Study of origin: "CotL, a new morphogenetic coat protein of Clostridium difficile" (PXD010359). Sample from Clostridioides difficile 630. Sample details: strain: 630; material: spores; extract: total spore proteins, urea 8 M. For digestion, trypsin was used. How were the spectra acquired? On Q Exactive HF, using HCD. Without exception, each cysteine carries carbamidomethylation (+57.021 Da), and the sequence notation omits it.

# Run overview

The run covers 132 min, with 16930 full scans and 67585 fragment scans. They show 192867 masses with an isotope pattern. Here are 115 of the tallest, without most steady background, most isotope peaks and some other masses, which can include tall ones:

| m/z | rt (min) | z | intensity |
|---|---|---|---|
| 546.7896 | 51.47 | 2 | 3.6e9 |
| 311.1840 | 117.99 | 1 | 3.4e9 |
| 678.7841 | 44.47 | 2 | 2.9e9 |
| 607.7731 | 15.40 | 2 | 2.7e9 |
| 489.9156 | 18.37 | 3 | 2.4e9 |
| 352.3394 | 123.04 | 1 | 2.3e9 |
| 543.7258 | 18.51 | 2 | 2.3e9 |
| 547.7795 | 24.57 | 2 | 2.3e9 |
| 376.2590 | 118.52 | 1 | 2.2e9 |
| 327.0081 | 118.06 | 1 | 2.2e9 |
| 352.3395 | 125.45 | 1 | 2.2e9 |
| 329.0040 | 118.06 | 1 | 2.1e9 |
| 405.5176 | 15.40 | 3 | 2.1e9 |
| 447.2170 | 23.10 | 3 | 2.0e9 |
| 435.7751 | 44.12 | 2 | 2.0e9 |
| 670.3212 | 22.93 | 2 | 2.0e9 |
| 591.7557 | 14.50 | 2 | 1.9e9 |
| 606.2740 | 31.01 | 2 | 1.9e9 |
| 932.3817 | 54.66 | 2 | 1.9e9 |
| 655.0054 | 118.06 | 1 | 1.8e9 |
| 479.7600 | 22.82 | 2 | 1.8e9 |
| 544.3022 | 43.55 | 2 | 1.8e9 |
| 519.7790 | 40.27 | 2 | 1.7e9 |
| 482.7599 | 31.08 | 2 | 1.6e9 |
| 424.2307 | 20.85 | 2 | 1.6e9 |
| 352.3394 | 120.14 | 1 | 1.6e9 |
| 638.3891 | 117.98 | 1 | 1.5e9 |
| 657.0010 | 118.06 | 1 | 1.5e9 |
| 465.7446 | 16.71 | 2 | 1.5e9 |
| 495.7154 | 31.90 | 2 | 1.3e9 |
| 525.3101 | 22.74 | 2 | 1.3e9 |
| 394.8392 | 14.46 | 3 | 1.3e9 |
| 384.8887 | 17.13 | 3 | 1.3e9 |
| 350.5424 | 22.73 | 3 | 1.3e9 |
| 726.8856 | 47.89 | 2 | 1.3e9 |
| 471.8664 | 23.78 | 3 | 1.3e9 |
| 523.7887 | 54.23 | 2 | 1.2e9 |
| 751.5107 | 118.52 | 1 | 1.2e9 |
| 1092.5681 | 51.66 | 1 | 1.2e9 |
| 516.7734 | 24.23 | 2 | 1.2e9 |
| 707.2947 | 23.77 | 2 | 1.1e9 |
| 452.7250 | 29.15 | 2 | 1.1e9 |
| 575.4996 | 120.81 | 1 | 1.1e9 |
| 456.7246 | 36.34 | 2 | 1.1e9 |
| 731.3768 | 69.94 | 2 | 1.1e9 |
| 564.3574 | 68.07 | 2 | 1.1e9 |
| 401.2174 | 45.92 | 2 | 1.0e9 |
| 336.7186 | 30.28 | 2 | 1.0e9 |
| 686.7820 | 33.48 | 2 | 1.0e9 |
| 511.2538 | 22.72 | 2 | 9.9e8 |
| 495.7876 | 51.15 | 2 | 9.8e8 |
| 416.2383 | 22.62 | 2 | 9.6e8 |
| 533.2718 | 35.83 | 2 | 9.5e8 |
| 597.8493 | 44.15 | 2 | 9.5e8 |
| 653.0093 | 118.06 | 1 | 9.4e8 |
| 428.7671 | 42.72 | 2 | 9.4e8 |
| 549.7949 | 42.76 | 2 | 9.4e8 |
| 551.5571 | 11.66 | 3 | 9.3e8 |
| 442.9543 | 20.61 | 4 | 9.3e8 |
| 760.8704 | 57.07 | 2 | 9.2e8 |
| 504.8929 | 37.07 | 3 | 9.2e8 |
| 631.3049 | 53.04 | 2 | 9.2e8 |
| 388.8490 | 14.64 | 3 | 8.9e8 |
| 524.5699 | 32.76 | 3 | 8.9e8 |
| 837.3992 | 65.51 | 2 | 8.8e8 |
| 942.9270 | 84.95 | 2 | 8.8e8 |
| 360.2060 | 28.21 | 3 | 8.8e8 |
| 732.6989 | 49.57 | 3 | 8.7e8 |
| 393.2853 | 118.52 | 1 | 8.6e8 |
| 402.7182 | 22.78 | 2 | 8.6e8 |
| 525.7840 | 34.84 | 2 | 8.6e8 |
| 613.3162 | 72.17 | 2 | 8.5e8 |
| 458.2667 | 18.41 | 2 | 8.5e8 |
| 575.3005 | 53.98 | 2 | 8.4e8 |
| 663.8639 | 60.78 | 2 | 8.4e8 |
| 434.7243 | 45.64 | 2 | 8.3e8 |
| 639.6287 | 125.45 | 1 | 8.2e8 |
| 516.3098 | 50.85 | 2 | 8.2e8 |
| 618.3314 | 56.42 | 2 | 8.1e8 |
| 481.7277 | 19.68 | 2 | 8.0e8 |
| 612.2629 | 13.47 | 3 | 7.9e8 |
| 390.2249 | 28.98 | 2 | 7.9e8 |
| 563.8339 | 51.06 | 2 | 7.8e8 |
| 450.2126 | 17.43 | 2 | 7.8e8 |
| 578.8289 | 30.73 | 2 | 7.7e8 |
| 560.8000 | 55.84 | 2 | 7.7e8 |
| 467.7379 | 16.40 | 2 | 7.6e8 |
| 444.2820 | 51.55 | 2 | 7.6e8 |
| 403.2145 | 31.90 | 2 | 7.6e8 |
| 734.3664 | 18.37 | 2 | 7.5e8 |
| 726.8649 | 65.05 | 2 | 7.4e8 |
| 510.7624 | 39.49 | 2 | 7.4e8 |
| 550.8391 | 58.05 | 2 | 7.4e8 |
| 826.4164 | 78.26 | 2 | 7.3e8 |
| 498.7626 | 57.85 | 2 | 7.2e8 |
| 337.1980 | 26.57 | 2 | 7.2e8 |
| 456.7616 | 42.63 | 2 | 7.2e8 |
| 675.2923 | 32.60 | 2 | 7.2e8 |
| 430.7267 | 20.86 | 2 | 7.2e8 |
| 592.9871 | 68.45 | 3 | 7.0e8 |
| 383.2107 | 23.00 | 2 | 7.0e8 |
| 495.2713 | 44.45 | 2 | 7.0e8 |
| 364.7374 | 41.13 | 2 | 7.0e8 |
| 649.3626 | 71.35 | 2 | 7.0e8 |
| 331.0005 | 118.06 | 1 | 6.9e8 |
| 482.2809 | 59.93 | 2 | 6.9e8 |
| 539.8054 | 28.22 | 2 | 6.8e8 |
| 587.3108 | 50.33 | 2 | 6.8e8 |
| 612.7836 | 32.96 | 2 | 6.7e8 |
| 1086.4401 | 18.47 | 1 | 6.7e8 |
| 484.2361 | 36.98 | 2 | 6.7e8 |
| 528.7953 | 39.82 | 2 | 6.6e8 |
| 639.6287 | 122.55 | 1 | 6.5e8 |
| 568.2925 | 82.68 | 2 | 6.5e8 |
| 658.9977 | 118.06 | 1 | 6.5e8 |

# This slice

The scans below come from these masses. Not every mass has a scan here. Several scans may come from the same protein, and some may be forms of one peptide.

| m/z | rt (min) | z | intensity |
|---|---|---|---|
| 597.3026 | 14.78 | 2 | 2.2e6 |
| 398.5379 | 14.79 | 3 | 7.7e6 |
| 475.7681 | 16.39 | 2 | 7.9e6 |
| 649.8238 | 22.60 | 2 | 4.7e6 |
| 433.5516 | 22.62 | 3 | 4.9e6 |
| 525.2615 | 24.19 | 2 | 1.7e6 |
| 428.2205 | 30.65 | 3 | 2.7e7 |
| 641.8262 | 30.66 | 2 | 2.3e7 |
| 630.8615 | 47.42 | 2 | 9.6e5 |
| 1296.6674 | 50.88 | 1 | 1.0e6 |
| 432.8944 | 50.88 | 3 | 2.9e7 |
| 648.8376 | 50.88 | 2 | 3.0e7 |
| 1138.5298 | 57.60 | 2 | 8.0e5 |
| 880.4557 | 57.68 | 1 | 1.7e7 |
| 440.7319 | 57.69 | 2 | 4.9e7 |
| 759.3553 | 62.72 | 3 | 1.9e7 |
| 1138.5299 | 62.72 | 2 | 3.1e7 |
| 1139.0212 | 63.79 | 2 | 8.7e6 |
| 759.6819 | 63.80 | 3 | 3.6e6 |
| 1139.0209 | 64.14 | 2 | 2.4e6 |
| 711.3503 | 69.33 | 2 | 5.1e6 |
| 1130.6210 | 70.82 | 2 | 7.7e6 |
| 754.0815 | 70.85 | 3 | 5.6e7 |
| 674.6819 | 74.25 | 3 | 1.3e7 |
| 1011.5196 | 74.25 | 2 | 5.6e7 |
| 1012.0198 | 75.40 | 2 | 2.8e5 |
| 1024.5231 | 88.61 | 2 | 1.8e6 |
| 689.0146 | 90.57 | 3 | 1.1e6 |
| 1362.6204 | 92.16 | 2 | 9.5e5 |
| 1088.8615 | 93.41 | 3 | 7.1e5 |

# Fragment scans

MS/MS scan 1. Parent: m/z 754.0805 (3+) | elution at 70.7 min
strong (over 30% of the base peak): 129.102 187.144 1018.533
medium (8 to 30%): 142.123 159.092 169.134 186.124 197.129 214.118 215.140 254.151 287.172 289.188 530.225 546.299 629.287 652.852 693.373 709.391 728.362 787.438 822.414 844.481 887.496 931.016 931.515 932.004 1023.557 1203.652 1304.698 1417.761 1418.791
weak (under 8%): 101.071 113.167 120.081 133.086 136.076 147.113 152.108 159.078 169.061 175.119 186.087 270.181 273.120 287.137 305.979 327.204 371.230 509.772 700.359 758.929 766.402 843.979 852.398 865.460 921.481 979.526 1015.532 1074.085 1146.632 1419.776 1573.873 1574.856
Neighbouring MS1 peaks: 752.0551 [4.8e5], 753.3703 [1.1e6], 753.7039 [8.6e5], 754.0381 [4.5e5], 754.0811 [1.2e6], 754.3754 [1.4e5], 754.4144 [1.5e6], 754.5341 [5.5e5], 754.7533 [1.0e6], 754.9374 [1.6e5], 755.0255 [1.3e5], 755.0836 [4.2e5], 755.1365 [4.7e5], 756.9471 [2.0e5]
Putative peptide: LTGQSSIGVITGKPVEFGGSLGR
How sure: confident, 99%
From: NAD-specific glutamate dehydrogenase (gluD, P27346)
Annotated peaks: 175.119 is y1 | 546.299 is y6 | 693.373 is y7 | 822.414 is y8 | 921.481 is y9 | 1018.533 is y10 | 509.772 is y10^2 | 1146.632 is y11 | 1203.652 is y12 | 1304.698 is y13 | 652.852 is y13^2 | 709.391 is y14^2 | 758.929 is y15^2 | 1573.873 is y16 | 787.438 is y16^2 | 843.979 is y17^2 | 887.496 is y18^2 | 931.016 is y19^2 | 1023.557 is y21^2 | 1074.085 is y22^2 | 215.140 is b2 | 197.129 is b2-H2O | 254.151 is b3-H2O | 187.144 is a2 | 159.078 is int TG | 186.087 is int GQ | 186.124 is int GK | 270.181 is int IGV | 273.120 is int GQS | 287.137 is int TGQ | 287.172 is int TGK | 371.230 is int GVIT | 101.071 is imm Q | 120.081 is imm F | 844.481 is y17^2+i | 931.515 is y19^2+i

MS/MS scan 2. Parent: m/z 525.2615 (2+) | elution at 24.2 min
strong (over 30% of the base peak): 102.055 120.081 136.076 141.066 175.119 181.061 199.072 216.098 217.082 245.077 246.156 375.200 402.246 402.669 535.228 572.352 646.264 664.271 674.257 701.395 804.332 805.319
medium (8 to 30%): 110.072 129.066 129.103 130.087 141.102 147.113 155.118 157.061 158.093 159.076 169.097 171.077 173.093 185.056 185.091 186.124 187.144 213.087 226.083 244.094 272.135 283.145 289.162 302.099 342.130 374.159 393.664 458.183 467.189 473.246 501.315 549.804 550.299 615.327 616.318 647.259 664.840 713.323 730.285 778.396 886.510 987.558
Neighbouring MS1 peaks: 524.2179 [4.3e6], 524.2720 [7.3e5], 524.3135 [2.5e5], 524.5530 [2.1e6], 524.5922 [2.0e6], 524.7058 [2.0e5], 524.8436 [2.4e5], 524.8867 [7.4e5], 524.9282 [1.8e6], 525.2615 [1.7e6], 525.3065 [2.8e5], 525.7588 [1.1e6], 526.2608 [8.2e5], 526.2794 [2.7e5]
Putative peptide: unknown

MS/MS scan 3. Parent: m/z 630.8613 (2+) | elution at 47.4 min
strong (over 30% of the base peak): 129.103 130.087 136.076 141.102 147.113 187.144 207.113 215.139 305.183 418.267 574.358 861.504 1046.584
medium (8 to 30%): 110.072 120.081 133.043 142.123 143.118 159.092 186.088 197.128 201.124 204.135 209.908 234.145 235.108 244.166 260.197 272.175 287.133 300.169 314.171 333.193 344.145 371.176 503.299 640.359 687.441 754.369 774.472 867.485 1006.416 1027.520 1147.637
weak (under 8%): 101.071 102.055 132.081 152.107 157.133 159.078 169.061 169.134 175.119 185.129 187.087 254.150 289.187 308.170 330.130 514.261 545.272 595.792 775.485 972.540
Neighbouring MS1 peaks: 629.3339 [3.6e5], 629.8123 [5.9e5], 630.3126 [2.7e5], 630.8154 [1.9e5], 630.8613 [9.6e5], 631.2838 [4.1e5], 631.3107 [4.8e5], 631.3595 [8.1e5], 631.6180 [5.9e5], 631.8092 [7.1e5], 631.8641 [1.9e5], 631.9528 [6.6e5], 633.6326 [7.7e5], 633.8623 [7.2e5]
Against scan 1, the neutral mass is about 999.51 Da lighter. Recurring here: that scan's b2. Shifted by that mass: scan 1's y12 to 204.135 (y2 here), y13 to 305.183 (y3 here), y16 to 574.358 (y6 here).
Putative peptide: LTGQSSIGVITGK
How sure: confident, 99%
From: NAD-specific glutamate dehydrogenase (gluD, P27346)
Annotated peaks: 147.113 is y1 | 204.135 is y2 | 305.183 is y3 | 418.267 is y4 | 574.358 is y6 | 687.441 is y7 | 774.472 is y8 | 861.504 is y9 | 1046.584 is y11 | 1147.637 is y12 | 215.139 is b2 | 129.103 is y1-H2O | 130.087 is y1-NH3 | 972.540 is y10-NH3 | 197.128 is b2-H2O | 254.150 is b3-H2O | 187.144 is a2 | 244.166 is a3 | 159.078 is int TG | 186.088 is int GQ | 201.124 is int SI | 287.133 is int TGQ | 101.071 is imm Q

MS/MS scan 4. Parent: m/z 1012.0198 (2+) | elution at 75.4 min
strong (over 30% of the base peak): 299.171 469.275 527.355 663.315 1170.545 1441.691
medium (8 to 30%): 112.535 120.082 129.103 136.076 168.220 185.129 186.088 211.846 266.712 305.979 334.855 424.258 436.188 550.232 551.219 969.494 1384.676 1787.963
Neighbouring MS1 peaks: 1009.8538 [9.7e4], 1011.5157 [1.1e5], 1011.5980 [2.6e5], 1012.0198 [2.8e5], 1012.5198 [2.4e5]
Putative peptide: IAVQGIGNVGSYTVLNCEK via the M+1 peak
How sure: probable, 90%
From: NAD-specific glutamate dehydrogenase (gluD, P27346)
Annotated peaks: 436.188 is y3 | 550.232 is y4 | 663.315 is y5 | 1170.545 is y10 | 185.129 is b2 | 469.275 is b5 | 129.103 is y1-H2O | 299.171 is int AVQ | 136.076 is imm Y

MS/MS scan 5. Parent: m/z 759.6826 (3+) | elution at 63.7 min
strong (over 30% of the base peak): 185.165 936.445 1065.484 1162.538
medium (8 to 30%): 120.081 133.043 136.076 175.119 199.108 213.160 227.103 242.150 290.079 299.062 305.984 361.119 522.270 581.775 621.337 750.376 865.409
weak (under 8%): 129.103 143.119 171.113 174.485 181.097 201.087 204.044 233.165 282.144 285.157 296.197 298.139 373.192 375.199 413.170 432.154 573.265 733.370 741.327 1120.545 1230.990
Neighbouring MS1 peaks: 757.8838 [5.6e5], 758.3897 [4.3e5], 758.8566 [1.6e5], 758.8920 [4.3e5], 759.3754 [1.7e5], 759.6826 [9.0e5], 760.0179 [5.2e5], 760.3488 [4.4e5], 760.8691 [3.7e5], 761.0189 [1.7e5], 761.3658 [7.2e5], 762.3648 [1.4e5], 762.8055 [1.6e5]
Putative peptide: LVCEAAN(+0.98)GPTTPEADEVFAER
How sure: probable, 90%
From: NAD-specific glutamate dehydrogenase (gluD, P27346)
Annotated peaks: 175.119 is y1 | 375.199 is y3 | 522.270 is y4 | 621.337 is y5 | 750.376 is y6 | 865.409 is y7 | 936.445 is y8 | 1065.484 is y9 | 1162.538 is y10 | 581.775 is y10^2 | 213.160 is b2 | 373.192 is b3 | 573.265 is b5 | 741.327 is b7-H2O | 185.165 is a2 | 171.113 is int PT-CO | 181.097 is int PT-H2O | 199.108 is int PT | 201.087 is int EA | 227.103 is int PE | 290.079 is int CE | 298.139 is int PEA | 361.119 is int CEA | 413.170 is int PEAD | 432.154 is int CEAA | 120.081 is imm F | 133.043 is imm C(cam)

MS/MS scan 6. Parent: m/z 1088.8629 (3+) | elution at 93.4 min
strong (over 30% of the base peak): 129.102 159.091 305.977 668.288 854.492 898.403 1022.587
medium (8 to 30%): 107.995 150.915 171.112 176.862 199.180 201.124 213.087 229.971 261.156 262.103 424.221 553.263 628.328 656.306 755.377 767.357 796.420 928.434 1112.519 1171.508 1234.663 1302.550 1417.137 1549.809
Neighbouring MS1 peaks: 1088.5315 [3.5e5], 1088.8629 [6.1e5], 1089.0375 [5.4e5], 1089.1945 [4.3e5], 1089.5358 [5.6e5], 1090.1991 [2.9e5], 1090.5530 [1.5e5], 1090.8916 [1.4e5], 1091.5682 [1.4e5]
Putative peptide: LIGEKVDVPAPDVNTNGQIMSWMVDEYNK via the M+2 peak
How sure: possible, 40%
Other contenders: LIGEKVDVPAPDVNTN(+0.98)GQIMSWMVDEYNK via the M+1 peak (unlikely, 30%); LIGEKVDVPAPDVN(+0.98)TNGQIMSWMVDEYNK via the M+1 peak (unlikely, 20%)
A deamidated peptide is hard to tell from a heavier isotope of the unmodified one.
From: NAD-specific glutamate dehydrogenase (gluD, P27346)
Annotated peaks (best match): 261.156 is y2 | 424.221 is y3 | 553.263 is y4 | 668.288 is y5 | 767.357 is y6 | 898.403 is y7 | 1171.508 is y9 | 1302.550 is y10 | 854.492 is b8 | 1022.587 is b10 | 1234.663 is b12 | 129.102 is y1-H2O | 199.180 is a2 | 171.112 is int IG | 213.087 is int PD | 159.091 is imm W

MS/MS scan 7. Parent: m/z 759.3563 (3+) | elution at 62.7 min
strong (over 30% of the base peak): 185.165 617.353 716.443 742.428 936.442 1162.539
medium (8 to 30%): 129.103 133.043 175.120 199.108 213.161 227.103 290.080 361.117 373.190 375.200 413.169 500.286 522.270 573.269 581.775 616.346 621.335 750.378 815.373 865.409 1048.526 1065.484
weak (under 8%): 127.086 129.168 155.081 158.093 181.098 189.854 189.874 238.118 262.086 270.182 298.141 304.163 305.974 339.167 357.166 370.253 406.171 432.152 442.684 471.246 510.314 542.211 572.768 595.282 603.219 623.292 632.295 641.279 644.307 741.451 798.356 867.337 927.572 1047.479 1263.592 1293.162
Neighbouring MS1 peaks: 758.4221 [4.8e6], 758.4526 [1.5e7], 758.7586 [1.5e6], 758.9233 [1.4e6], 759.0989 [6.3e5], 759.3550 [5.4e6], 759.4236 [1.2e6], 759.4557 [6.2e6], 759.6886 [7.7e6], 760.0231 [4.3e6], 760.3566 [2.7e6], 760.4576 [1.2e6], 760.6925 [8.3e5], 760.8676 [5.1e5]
Relative to scan 5, this peptide measures about 0.98 Da lighter. Recurring here: that scan's y4, y5, y6, y7, y8, y9, y10 and y10^2.
Putative peptide: LVCEAANGPTTPEADEVFAER
How sure: confident, 99%
From: NAD-specific glutamate dehydrogenase (gluD, P27346)
Annotated peaks: 175.120 is y1 | 304.163 is y2 | 375.200 is y3 | 522.270 is y4 | 621.335 is y5 | 750.378 is y6 | 865.409 is y7 | 936.442 is y8 | 1065.484 is y9 | 1162.539 is y10 | 581.775 is y10^2 | 1263.592 is y11 | 632.295 is y11^2 | 213.161 is b2 | 373.190 is b3 | 573.269 is b5 | 644.307 is b6 | 815.373 is b8 | 158.093 is y1-NH3 | 1047.479 is y9-H2O | 572.768 is y10-H2O^2 | 623.292 is y11-H2O^2 | 798.356 is b8-NH3 | 185.165 is a2 | 127.086 is int GP-CO | 155.081 is int GP | 181.098 is int PT-H2O | 199.108 is int PT | 227.103 is int PE | 262.086 is int CE-CO | 290.080 is int CE | 298.141 is int PEA | 361.117 is int CEA | 413.169 is int PEAD | 432.152 is int CEAA | 542.211 is int PEADE | 641.279 is int PEADEV | 133.043 is imm C(cam)

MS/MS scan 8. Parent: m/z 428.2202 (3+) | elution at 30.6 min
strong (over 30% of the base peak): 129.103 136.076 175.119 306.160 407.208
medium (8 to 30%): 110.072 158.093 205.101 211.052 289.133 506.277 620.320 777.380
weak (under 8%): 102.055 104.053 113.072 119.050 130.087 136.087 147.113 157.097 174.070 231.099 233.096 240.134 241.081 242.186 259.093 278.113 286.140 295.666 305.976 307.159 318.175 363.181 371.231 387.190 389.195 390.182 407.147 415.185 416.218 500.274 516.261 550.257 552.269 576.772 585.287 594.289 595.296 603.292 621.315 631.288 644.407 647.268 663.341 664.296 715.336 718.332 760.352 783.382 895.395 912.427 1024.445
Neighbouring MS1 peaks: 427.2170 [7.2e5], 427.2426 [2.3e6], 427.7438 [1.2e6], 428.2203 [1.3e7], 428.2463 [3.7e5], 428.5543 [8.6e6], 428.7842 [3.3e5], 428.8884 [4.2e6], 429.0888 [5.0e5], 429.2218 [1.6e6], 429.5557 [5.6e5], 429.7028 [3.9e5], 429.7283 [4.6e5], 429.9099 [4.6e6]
Putative peptide: IKEEYNVTMR
How sure: confident, 99%
From: NAD-specific glutamate dehydrogenase (gluD, P27346)
Annotated peaks: 175.119 is y1 | 306.160 is y2 | 407.208 is y3 | 506.277 is y4 | 620.320 is y5 | 783.382 is y6 | 912.427 is y7 | 585.287 is y9^2 | 242.186 is b2 | 371.231 is b3 | 500.274 is b4 | 663.341 is b5 | 777.380 is b6 | 389.195 is b6^2 | 158.093 is y1-NH3 | 289.133 is y2-NH3 | 390.182 is y3-NH3 | 603.292 is y5-NH3 | 895.395 is y7-NH3 | 1024.445 is y8-NH3 | 576.772 is y9-NH3^2 | 760.352 is b6-NH3 | 205.101 is int TM-CO | 231.099 is int EE-CO | 233.096 is int TM | 241.081 is int EE-H2O | 259.093 is int EE | 278.113 is int YN | 387.190 is int KEE | 102.055 is imm E | 104.053 is imm M | 136.076 is imm Y

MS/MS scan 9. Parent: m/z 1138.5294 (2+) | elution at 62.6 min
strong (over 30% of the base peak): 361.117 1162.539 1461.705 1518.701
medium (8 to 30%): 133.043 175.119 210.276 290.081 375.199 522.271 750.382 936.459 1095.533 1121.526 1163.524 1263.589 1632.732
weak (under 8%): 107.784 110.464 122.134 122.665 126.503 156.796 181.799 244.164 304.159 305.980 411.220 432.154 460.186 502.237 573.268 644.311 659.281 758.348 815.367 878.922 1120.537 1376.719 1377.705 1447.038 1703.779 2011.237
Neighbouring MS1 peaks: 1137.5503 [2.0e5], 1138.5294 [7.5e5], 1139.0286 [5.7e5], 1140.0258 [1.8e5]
The same neutral mass as scan 7, in a different charge state and at about the same time. The peaks in common include scan 7's y1, y2, y3, y4, y6, y8, y10 and y11.
Putative peptide: LVCEAANGPTTPEADEVFAER
How sure: confident, 99%
From: NAD-specific glutamate dehydrogenase (gluD, P27346)
Annotated peaks: 175.119 is y1 | 304.159 is y2 | 375.199 is y3 | 522.271 is y4 | 750.382 is y6 | 936.459 is y8 | 1162.539 is y10 | 1263.589 is y11 | 1461.705 is y13 | 1518.701 is y14 | 1632.732 is y15 | 1703.779 is y16 | 502.237 is b4 | 573.268 is b5 | 644.311 is b6 | 758.348 is b7 | 815.367 is b8 | 878.922 is y17-H2O^2 | 290.081 is int CE | 361.117 is int CEA | 432.154 is int CEAA | 460.186 is int VCEA | 133.043 is imm C(cam)

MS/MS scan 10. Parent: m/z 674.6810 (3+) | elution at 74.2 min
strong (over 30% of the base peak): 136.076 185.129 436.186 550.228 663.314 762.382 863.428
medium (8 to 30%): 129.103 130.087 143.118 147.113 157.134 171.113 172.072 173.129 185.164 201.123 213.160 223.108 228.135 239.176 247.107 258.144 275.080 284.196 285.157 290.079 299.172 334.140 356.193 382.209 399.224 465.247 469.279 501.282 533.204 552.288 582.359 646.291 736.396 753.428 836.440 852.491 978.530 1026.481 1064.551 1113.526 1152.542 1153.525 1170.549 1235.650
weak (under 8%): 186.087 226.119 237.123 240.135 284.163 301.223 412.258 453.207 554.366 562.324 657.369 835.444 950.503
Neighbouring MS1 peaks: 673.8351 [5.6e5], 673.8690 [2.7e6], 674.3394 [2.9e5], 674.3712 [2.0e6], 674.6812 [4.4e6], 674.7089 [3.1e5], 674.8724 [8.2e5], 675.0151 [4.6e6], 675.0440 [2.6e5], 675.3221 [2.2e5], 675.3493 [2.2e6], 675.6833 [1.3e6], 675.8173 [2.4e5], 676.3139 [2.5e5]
Putative peptide: IAVQGIGNVGSYTVLNCEK
How sure: confident, 99%
From: NAD-specific glutamate dehydrogenase (gluD, P27346)
Annotated peaks: 147.113 is y1 | 436.186 is y3 | 550.228 is y4 | 663.314 is y5 | 762.382 is y6 | 863.428 is y7 | 1026.481 is y8 | 1113.526 is y9 | 1170.549 is y10 | 185.129 is b2 | 284.196 is b3 | 412.258 is b4 | 469.279 is b5 | 582.359 is b6 | 753.428 is b8 | 852.491 is b9 | 129.103 is y1-H2O | 130.087 is y1-NH3 | 258.144 is y2-H2O | 533.204 is y4-NH3 | 646.291 is y5-NH3 | 1152.542 is y10-H2O | 1153.525 is y10-NH3 | 736.396 is b8-NH3 | 978.530 is b11-H2O | 157.134 is a2 | 554.366 is a6 | 143.118 is int AV-CO | 171.113 is int AV | 172.072 is int GN | 173.129 is int TV-CO | 185.164 is int VL-CO | 186.087 is int QG | 201.123 is int TV | 213.160 is int VL | 228.135 is int VQ | 275.080 is int NC | 285.157 is int VQG | 290.079 is int CE | 299.172 is int AVQ | 356.193 is int AVQG | 136.076 is imm Y

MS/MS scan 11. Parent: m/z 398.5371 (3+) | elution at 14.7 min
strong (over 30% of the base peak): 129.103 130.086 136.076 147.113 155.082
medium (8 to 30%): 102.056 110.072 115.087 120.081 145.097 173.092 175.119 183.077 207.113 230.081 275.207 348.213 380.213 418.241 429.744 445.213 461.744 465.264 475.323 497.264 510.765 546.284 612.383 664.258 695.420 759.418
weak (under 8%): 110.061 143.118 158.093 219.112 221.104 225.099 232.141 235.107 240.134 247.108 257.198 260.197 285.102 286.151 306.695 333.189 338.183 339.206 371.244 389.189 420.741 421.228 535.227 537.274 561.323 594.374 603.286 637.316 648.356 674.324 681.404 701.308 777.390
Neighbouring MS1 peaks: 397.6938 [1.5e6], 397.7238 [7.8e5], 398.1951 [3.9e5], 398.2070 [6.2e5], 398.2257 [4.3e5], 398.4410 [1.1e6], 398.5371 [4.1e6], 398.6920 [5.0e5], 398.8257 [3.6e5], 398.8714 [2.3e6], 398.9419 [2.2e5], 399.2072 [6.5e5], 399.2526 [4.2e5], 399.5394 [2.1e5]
Putative peptide: EAAYM(+15.99)HSIKK
How sure: confident, 99%
From: NAD-specific glutamate dehydrogenase (gluD, P27346)
Annotated peaks: 147.113 is y1 | 275.207 is y2 | 475.323 is y4 | 612.383 is y5 | 306.695 is y5^2 | 759.418 is y6 | 380.213 is y6^2 | 461.744 is y7^2 | 497.264 is y8^2 | 129.103 is y1-H2O | 130.086 is y1-NH3 | 257.198 is y2-H2O | 594.374 is y5-H2O | 695.420 is y6-CH4SO | 348.213 is y6-CH4SO^2 | 429.744 is y7-CH4SO^2 | 465.264 is y8-CH4SO^2 | 183.077 is b2-H2O | 102.056 is a1 | 173.092 is a2 | 338.183 is int HSI | 110.072 is imm H | 136.076 is imm Y

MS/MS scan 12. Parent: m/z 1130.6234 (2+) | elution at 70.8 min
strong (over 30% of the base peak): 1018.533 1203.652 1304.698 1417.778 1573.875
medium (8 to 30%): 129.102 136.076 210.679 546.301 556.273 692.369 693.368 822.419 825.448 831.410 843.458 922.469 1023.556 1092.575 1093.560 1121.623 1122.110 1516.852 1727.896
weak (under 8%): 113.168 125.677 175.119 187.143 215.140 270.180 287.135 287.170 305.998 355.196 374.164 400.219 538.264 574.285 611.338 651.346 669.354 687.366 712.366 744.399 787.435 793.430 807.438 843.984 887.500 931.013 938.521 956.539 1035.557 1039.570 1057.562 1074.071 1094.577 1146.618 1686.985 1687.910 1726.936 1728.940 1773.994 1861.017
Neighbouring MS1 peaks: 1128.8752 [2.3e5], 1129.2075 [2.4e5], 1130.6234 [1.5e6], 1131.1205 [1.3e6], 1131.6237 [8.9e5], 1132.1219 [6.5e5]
Same neutral mass as scan 1, in a different charge state and at about the same time. The peaks in common include scan 1's y13, y16, y16^2, y17^2, y18^2, y19^2, y21^2 and y22^2.
Putative peptide: LTGQSSIGVITGKPVEFGGSLGR
How sure: confident, 99%
From: NAD-specific glutamate dehydrogenase (gluD, P27346)
Annotated peaks: 175.119 is y1 | 546.301 is y6 | 693.368 is y7 | 822.419 is y8 | 1018.533 is y10 | 1146.618 is y11 | 1203.652 is y12 | 1304.698 is y13 | 1417.778 is y14 | 1516.852 is y15 | 1573.875 is y16 | 787.435 is y16^2 | 843.984 is y17^2 | 1773.994 is y18 | 887.500 is y18^2 | 1861.017 is y19 | 931.013 is y19^2 | 1023.556 is y21^2 | 1074.071 is y22^2 | 215.140 is b2 | 400.219 is b4 | 574.285 is b6 | 687.366 is b7 | 744.399 is b8 | 843.458 is b9 | 956.539 is b10 | 556.273 is b6-H2O | 669.354 is b7-H2O | 825.448 is b9-H2O | 938.521 is b10-H2O | 1039.570 is b11-H2O | 187.143 is a2 | 1121.623 is p-H2O^2 | 1122.110 is p-NH3^2 | 270.180 is int IGV | 287.135 is int TGQ | 287.170 is int TGK

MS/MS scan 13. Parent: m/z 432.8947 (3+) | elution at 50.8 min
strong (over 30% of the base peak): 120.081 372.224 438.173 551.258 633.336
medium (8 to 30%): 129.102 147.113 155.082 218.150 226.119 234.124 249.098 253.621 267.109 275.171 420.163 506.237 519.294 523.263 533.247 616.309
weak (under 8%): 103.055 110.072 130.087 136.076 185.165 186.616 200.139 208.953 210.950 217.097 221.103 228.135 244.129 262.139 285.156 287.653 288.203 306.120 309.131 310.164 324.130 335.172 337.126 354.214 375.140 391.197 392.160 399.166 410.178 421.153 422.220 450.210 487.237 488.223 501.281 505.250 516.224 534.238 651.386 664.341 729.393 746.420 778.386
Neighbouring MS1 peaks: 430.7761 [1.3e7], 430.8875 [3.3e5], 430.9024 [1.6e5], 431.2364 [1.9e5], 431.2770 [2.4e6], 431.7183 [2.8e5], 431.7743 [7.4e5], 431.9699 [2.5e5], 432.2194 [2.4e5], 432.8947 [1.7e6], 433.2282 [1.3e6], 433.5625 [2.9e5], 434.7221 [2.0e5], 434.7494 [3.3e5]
Putative peptide: EHGNLLNFPGAK
How sure: confident, 99%
From: NAD-specific glutamate dehydrogenase (gluD, P27346)
Annotated peaks: 147.113 is y1 | 218.150 is y2 | 275.171 is y3 | 372.224 is y4 | 186.616 is y4^2 | 519.294 is y5 | 633.336 is y6 | 746.420 is y7 | 267.109 is b2 | 324.130 is b3 | 438.173 is b4 | 551.258 is b5 | 664.341 is b6 | 778.386 is b7 | 129.102 is y1-H2O | 130.087 is y1-NH3 | 200.139 is y2-H2O | 354.214 is y4-H2O | 616.309 is y6-NH3 | 729.393 is y7-NH3 | 249.098 is b2-H2O | 306.120 is b3-H2O | 420.163 is b4-H2O | 533.247 is b5-H2O | 410.178 is a4 | 523.263 is a5 | 155.082 is int PG | 226.119 is int PGA | 228.135 is int NL | 285.156 is int GNL | 309.131 is int HGN | 110.072 is imm H | 120.081 is imm F

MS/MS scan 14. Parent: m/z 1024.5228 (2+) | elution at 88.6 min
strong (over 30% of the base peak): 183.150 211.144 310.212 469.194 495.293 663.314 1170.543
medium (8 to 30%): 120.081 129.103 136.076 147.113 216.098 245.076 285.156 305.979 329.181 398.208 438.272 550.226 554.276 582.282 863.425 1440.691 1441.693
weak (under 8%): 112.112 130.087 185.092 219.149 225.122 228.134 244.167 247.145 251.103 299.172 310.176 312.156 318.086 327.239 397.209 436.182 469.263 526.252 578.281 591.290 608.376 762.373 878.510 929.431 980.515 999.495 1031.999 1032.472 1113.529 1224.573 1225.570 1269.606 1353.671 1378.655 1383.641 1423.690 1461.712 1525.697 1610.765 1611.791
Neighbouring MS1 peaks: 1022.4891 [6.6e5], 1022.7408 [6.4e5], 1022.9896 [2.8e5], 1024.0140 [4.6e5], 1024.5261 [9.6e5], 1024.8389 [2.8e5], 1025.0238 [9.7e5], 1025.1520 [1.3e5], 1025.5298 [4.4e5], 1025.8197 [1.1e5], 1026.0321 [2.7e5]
Relative to scan 10, this peptide measures about 26.01 Da heavier. Recurring here: scan 10's y1, y3, y4, y5, y6, y7, y9 and y10. Shifted by that mass: scan 10's b2 to 211.144, b3 to 310.212, b4 to 438.272, b5 to 495.293, b6 to 608.376.
Putative peptide: (+26.02)-IAVQGIGNVGSYTVLNCEK
How sure: probable, 90%
From: NAD-specific glutamate dehydrogenase (gluD, P27346)
Annotated peaks: 147.113 is y1 | 436.182 is y3 | 550.226 is y4 | 663.314 is y5 | 762.373 is y6 | 863.425 is y7 | 1113.529 is y9 | 1170.543 is y10 | 1269.606 is y11 | 1383.641 is y12 | 1440.691 is y13 | 1610.765 is y15 | 211.144 is b2 | 310.212 is b3 | 438.272 is b4 | 495.293 is b5 | 608.376 is b6 | 878.510 is b9 | 129.103 is y1-H2O | 130.087 is y1-NH3 | 112.112 is a1 | 183.150 is a2 | 228.134 is int VQ | 251.103 is int SY | 285.156 is int VQG | 299.172 is int AVQ | 136.076 is imm Y | 1441.693 is y13+i

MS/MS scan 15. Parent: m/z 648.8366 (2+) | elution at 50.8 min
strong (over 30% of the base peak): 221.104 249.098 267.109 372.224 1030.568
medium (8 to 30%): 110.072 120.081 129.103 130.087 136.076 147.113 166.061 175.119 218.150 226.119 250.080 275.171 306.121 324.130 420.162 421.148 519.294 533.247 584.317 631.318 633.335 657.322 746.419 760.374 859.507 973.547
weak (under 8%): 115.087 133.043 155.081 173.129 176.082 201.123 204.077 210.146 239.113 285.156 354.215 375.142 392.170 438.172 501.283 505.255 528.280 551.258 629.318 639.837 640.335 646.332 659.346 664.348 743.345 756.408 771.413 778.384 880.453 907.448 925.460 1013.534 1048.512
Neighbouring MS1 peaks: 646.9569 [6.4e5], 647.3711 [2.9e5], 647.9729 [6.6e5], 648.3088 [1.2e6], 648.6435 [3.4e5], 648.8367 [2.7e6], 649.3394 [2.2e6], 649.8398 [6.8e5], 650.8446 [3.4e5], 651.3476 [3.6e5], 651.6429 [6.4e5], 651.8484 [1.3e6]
The same neutral mass as scan 13, at another charge and at about the same time. Shared peaks include that scan's b7, y1, y2, y3, y4, y5, y6 and y7.
Putative peptide: EHGNLLNFPGAK
How sure: confident, 99%
From: NAD-specific glutamate dehydrogenase (gluD, P27346)
Annotated peaks: 147.113 is y1 | 218.150 is y2 | 275.171 is y3 | 372.224 is y4 | 519.294 is y5 | 633.335 is y6 | 746.419 is y7 | 859.507 is y8 | 973.547 is y9 | 1030.568 is y10 | 584.317 is y11^2 | 267.109 is b2 | 324.130 is b3 | 438.172 is b4 | 551.258 is b5 | 664.348 is b6 | 778.384 is b7 | 925.460 is b8 | 129.103 is y1-H2O | 130.087 is y1-NH3 | 201.123 is y2-NH3 | 354.215 is y4-H2O | 1013.534 is y10-NH3 | 249.098 is b2-H2O | 306.121 is b3-H2O | 420.162 is b4-H2O | 421.148 is b4-NH3 | 533.247 is b5-H2O | 646.332 is b6-H2O | 760.374 is b7-H2O | 907.448 is b8-H2O | 239.113 is a2 | 639.837 is p-H2O^2 | 155.081 is int PG | 226.119 is int PGA | 285.156 is int GNL | 110.072 is imm H | 120.081 is imm F | 640.335 is p-H2O^2+i

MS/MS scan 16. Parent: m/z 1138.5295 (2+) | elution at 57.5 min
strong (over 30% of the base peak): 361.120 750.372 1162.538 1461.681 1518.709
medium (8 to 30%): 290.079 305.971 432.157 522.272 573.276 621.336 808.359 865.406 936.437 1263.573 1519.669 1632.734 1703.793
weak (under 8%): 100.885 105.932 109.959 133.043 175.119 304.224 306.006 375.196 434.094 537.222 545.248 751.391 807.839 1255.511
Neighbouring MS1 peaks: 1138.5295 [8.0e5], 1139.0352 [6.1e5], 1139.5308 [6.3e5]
Same precursor as scan 9, but 5 min earlier. The peaks in common include scan 9's y6, y8, y10, y11, y13, y14, y15 and y16.
Putative peptide: LVCEAANGPTTPEADEVFAER
How sure: confident, 99%
From: NAD-specific glutamate dehydrogenase (gluD, P27346)
Annotated peaks: 175.119 is y1 | 375.196 is y3 | 522.272 is y4 | 621.336 is y5 | 750.372 is y6 | 865.406 is y7 | 936.437 is y8 | 1162.538 is y10 | 1263.573 is y11 | 1461.681 is y13 | 1518.709 is y14 | 1632.734 is y15 | 1703.793 is y16 | 573.276 is b5 | 808.359 is y15-NH3^2 | 290.079 is int CE | 361.120 is int CEA | 432.157 is int CEAA | 133.043 is imm C(cam)

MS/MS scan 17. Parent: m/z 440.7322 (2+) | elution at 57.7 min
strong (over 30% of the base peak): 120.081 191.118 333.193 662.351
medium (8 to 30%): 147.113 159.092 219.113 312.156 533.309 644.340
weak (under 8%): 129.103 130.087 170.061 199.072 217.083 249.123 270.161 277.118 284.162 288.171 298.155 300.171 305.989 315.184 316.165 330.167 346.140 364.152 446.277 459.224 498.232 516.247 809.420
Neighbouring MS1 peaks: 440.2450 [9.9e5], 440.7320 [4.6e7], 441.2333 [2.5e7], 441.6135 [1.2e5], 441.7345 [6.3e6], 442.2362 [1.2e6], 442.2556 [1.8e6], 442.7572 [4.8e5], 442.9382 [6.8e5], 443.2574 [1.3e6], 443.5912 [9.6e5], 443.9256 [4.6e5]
Putative peptide: AFESIWK
How sure: confident, 99%
From: NAD-specific glutamate dehydrogenase (gluD, P27346)
Annotated peaks: 147.113 is y1 | 333.193 is y2 | 446.277 is y3 | 533.309 is y4 | 662.351 is y5 | 809.420 is y6 | 219.113 is b2 | 129.103 is y1-H2O | 130.087 is y1-NH3 | 315.184 is y2-H2O | 316.165 is y2-NH3 | 644.340 is y5-H2O | 191.118 is a2 | 199.072 is int ES-H2O | 217.083 is int ES | 249.123 is int FE-CO | 277.118 is int FE | 300.171 is int IW | 312.156 is int ESI-H2O | 330.167 is int ESI | 346.140 is int FES-H2O | 364.152 is int FES | 516.247 is int ESIW | 120.081 is imm F | 159.092 is imm W

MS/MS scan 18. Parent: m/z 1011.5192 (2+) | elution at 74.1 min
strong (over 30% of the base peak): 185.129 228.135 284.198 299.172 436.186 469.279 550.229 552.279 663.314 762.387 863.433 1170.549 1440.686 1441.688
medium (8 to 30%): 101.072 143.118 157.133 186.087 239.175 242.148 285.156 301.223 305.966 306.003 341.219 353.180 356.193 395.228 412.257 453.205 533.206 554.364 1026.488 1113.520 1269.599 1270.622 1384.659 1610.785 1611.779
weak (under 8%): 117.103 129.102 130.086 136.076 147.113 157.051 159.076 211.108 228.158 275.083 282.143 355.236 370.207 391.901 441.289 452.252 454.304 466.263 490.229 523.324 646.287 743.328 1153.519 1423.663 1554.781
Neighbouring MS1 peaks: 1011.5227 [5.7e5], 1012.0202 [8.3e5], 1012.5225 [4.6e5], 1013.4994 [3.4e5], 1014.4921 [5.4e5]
Same neutral mass as scan 10, in a different charge state and at about the same time. The peaks in common include that scan's y3, y4, y5, y6, y7, y8, y9 and y10.
Putative peptide: IAVQGIGNVGSYTVLNCEK
How sure: confident, 99%
From: NAD-specific glutamate dehydrogenase (gluD, P27346)
Annotated peaks: 147.113 is y1 | 436.186 is y3 | 550.229 is y4 | 663.314 is y5 | 762.387 is y6 | 863.433 is y7 | 1026.488 is y8 | 1113.520 is y9 | 1170.549 is y10 | 1440.686 is y13 | 1610.785 is y15 | 185.129 is b2 | 284.198 is b3 | 412.257 is b4 | 469.279 is b5 | 129.102 is y1-H2O | 130.086 is y1-NH3 | 533.206 is y4-NH3 | 646.287 is y5-NH3 | 1153.519 is y10-NH3 | 1423.663 is y13-NH3 | 395.228 is b4-NH3 | 452.252 is b5-NH3 | 157.133 is a2 | 186.087 is int QG | 228.135 is int VQ | 275.083 is int NC | 285.156 is int VQG | 299.172 is int AVQ | 356.193 is int AVQG | 101.072 is imm Q | 136.076 is imm Y | 1441.688 is y13+i

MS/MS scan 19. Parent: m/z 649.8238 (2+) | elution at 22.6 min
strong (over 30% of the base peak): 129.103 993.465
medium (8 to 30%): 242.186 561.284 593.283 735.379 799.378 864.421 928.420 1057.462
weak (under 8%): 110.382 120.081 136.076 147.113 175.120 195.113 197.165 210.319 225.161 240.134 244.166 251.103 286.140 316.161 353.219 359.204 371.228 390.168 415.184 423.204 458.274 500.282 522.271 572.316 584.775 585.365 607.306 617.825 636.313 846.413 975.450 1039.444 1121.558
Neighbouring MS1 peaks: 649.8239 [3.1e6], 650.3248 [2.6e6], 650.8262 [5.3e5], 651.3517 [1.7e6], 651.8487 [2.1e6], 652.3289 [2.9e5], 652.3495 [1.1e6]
Against scan 8, this peptide measures about 15.99 Da heavier. The peaks in common include that scan's b2, b3 and y1. Moved by the same mass: scan 8's y3 to 423.204, y4 to 522.271, y5 to 636.313, y6 to 799.378, y7 to 928.420.
Putative peptide: IKEEYNVTM(+15.99)R
How sure: confident, 99%
From: NAD-specific glutamate dehydrogenase (gluD, P27346)
Annotated peaks: 175.120 is y1 | 423.204 is y3 | 522.271 is y4 | 636.313 is y5 | 799.378 is y6 | 928.420 is y7 | 1057.462 is y8 | 593.283 is y9^2 | 242.186 is b2 | 371.228 is b3 | 359.204 is y3-CH4SO | 458.274 is y4-CH4SO | 572.316 is y5-CH4SO | 735.379 is y6-CH4SO | 864.421 is y7-CH4SO | 993.465 is y8-CH4SO | 1039.444 is y8-H2O | 1121.558 is y9-CH4SO | 561.284 is y9-CH4SO^2 | 584.775 is y9-NH3^2 | 225.161 is b2-NH3 | 353.219 is b3-H2O | 617.825 is p-CH4SO^2 | 136.076 is imm Y

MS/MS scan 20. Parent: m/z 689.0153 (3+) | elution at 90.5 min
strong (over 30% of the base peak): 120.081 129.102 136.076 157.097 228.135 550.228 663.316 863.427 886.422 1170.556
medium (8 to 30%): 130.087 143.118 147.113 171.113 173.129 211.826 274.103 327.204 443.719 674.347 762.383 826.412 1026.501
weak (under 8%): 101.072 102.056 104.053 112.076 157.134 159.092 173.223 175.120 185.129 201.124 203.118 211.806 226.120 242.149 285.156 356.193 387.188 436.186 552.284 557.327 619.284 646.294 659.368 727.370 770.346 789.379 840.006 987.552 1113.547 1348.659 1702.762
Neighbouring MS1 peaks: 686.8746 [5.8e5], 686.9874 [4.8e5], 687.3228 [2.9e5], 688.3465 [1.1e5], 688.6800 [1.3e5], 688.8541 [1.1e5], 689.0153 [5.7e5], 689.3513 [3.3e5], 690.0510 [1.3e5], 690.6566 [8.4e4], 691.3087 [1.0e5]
Relative to scan 18, this peptide measures about 43.00 Da heavier. Shared peaks include scan 18's y1, y3, y4, y5, y6, y7, y8 and y10. Shifted by that mass: scan 18's b2 to 228.135, b3 to 327.204.
Putative peptide: (+43.01)-IAVQGIGNVGSYTVLNCEK
How sure: probable, 85%
From: NAD-specific glutamate dehydrogenase (gluD, P27346)
Annotated peaks: 147.113 is y1 | 436.186 is y3 | 550.228 is y4 | 663.316 is y5 | 762.383 is y6 | 863.427 is y7 | 1026.501 is y8 | 1113.547 is y9 | 1170.556 is y10 | 157.097 is b1 | 228.135 is b2 | 327.204 is b3 | 130.087 is y1-NH3 | 646.294 is y5-NH3 | 129.102 is a1 | 143.118 is int AV-CO | 171.113 is int AV | 173.129 is int TV-CO | 201.124 is int TV | 285.156 is int VQG | 356.193 is int AVQG | 101.072 is imm Q | 102.056 is imm E | 136.076 is imm Y

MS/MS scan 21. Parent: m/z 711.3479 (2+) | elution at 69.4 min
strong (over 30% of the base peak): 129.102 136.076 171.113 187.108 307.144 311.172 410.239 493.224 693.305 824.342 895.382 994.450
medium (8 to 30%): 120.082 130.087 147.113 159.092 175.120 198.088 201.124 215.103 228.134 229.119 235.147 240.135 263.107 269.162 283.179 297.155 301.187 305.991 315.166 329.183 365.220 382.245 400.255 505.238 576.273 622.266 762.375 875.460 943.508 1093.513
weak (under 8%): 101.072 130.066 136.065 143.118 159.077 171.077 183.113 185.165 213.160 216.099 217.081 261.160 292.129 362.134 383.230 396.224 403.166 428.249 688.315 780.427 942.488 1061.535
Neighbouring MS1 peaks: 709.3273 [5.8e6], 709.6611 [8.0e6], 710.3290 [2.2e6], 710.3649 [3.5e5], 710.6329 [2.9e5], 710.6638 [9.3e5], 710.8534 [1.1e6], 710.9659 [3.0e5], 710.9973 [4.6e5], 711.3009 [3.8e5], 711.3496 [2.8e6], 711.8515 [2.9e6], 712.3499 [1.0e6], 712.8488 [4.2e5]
Putative peptide: LGGTVVAMAEWCK
How sure: confident, 99%
From: NAD-specific glutamate dehydrogenase (gluD, P27346)
Annotated peaks: 147.113 is y1 | 307.144 is y2 | 493.224 is y3 | 622.266 is y4 | 693.305 is y5 | 824.342 is y6 | 895.382 is y7 | 994.450 is y8 | 1093.513 is y9 | 171.113 is b2 | 228.134 is b3 | 329.183 is b4 | 428.249 is b5 | 129.102 is y1-H2O | 130.087 is y1-NH3 | 311.172 is b4-H2O | 410.239 is b5-H2O | 143.118 is a2 | 301.187 is a4 | 400.255 is a5 | 159.077 is int GT | 183.113 is int TV-H2O | 198.088 is int GGT-H2O | 201.124 is int TV | 216.099 is int GGT | 315.166 is int GGTV | 403.166 is int AMAE | 159.092 is imm W

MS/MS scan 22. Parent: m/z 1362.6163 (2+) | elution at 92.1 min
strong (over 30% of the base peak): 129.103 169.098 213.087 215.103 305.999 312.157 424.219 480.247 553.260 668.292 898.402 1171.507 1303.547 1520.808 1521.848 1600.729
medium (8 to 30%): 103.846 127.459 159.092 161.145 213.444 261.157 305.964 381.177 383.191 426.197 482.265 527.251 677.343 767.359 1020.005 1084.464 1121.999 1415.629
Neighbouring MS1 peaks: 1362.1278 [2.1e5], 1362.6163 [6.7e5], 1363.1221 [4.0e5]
Putative peptide: VDVPAPDVNTN(+0.98)GQIMSWMVDEYNK via the M+1 peak
How sure: likely, 70%
Other contenders: VDVPAPDVN(+0.98)TNGQIMSWMVDEYNK via the M+1 peak (unlikely, 15%)
From: NAD-specific glutamate dehydrogenase (gluD, P27346)
Annotated peaks (best match): 261.157 is y2 | 424.219 is y3 | 553.260 is y4 | 668.292 is y5 | 767.359 is y6 | 898.402 is y7 | 1084.464 is y8 | 1171.507 is y9 | 1415.629 is y11 | 1600.729 is y13 | 215.103 is b2 | 482.265 is b5 | 129.103 is y1-H2O | 169.098 is int PA | 213.087 is int PD | 312.157 is int DVP | 381.177 is int PAPD | 383.191 is int DVPA | 426.197 is int PDVN | 480.247 is int PAPDV | 527.251 is int PDVNT | 159.092 is imm W

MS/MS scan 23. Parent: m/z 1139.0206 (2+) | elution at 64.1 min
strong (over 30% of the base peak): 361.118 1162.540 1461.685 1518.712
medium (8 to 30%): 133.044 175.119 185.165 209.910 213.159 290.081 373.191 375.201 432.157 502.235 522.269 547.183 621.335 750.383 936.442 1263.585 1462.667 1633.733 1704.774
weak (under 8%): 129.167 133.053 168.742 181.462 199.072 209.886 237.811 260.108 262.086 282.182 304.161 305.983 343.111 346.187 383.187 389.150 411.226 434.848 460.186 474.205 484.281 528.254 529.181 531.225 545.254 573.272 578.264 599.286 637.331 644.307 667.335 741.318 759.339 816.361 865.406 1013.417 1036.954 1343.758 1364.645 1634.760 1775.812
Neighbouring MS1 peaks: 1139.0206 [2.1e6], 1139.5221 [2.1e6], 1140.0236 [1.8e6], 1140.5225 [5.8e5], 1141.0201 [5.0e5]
Same neutral mass as scan 5, in a different charge state and at about the same time. Recurring here: scan 5's y1, y3, y4, y5, y6, y7, y8 and y10.
Putative peptide: LVCEAAN(+0.98)GPTTPEADEVFAER
How sure: confident, 99%
From: NAD-specific glutamate dehydrogenase (gluD, P27346)
Annotated peaks: 175.119 is y1 | 304.161 is y2 | 375.201 is y3 | 522.269 is y4 | 621.335 is y5 | 750.383 is y6 | 865.406 is y7 | 936.442 is y8 | 1162.540 is y10 | 1263.585 is y11 | 1364.645 is y12 | 1461.685 is y13 | 1518.712 is y14 | 1633.733 is y15 | 1704.774 is y16 | 1775.812 is y17 | 213.159 is b2 | 373.191 is b3 | 502.235 is b4 | 573.272 is b5 | 644.307 is b6 | 759.339 is b7 | 816.361 is b8 | 741.318 is b7-H2O | 185.165 is a2 | 260.108 is int VC | 262.086 is int CE-CO | 290.081 is int CE | 361.118 is int CEA | 389.150 is int VCE | 432.157 is int CEAA | 460.186 is int VCEA | 133.044 is imm C(cam)

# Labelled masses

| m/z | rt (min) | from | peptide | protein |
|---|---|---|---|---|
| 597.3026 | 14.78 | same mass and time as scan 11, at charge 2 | EAAYM(+15.99)HSIKK | gluD |
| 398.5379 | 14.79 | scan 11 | EAAYM(+15.99)HSIKK | gluD |
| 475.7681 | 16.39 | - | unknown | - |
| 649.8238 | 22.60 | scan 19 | IKEEYNVTM(+15.99)R | gluD |
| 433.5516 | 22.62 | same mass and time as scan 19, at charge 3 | IKEEYNVTM(+15.99)R | gluD |
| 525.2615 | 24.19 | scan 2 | unknown | - |
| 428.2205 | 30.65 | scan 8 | IKEEYNVTMR | gluD |
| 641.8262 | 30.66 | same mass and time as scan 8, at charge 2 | IKEEYNVTMR | gluD |
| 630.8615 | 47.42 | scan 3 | LTGQSSIGVITGK | gluD |
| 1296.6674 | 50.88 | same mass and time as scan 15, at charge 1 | EHGNLLNFPGAK | gluD |
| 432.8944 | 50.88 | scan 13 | EHGNLLNFPGAK | gluD |
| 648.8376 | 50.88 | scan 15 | EHGNLLNFPGAK | gluD |
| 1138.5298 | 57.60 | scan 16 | LVCEAANGPTTPEADEVFAER | gluD |
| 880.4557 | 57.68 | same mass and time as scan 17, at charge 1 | AFESIWK | gluD |
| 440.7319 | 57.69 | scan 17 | AFESIWK | gluD |
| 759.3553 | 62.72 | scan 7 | LVCEAANGPTTPEADEVFAER | gluD |
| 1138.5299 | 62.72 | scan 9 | LVCEAANGPTTPEADEVFAER | gluD |
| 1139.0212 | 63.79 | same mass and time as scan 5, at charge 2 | LVCEAAN(+0.98)GPTTPEADEVFAER | gluD |
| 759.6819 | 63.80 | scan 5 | LVCEAAN(+0.98)GPTTPEADEVFAER | gluD |
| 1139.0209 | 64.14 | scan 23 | LVCEAAN(+0.98)GPTTPEADEVFAER | gluD |
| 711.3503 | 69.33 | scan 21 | LGGTVVAMAEWCK | gluD |
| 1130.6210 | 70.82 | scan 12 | LTGQSSIGVITGKPVEFGGSLGR | gluD |
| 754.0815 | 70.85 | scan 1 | LTGQSSIGVITGKPVEFGGSLGR | gluD |
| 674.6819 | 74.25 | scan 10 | IAVQGIGNVGSYTVLNCEK | gluD |
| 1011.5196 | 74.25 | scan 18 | IAVQGIGNVGSYTVLNCEK | gluD |
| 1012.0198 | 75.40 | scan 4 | IAVQGIGNVGSYTVLNCEK via the M+1 peak | gluD |
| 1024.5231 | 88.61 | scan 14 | (+26.02)-IAVQGIGNVGSYTVLNCEK | gluD |
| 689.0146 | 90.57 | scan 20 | (+43.01)-IAVQGIGNVGSYTVLNCEK | gluD |
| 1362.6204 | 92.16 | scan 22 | VDVPAPDVNTN(+0.98)GQIMSWMVDEYNK via the M+1 peak (uncertain) | gluD |
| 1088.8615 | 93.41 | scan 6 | LIGEKVDVPAPDVNTNGQIMSWMVDEYNK via the M+2 peak (uncertain) | gluD |

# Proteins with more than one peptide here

- Scans 1, 3, 4, 5, 6, 7, 8, 9, 10, 11, 12, 13, 14, 15, 16, 17, 18, 19, 20, 21, 22 and 23: 11 peptides of NAD-specific glutamate dehydrogenase (gluD, P27346). These scans cover residues 136-187, 215-246, 270-281, 317-337 and 384-410 of its 421 residues.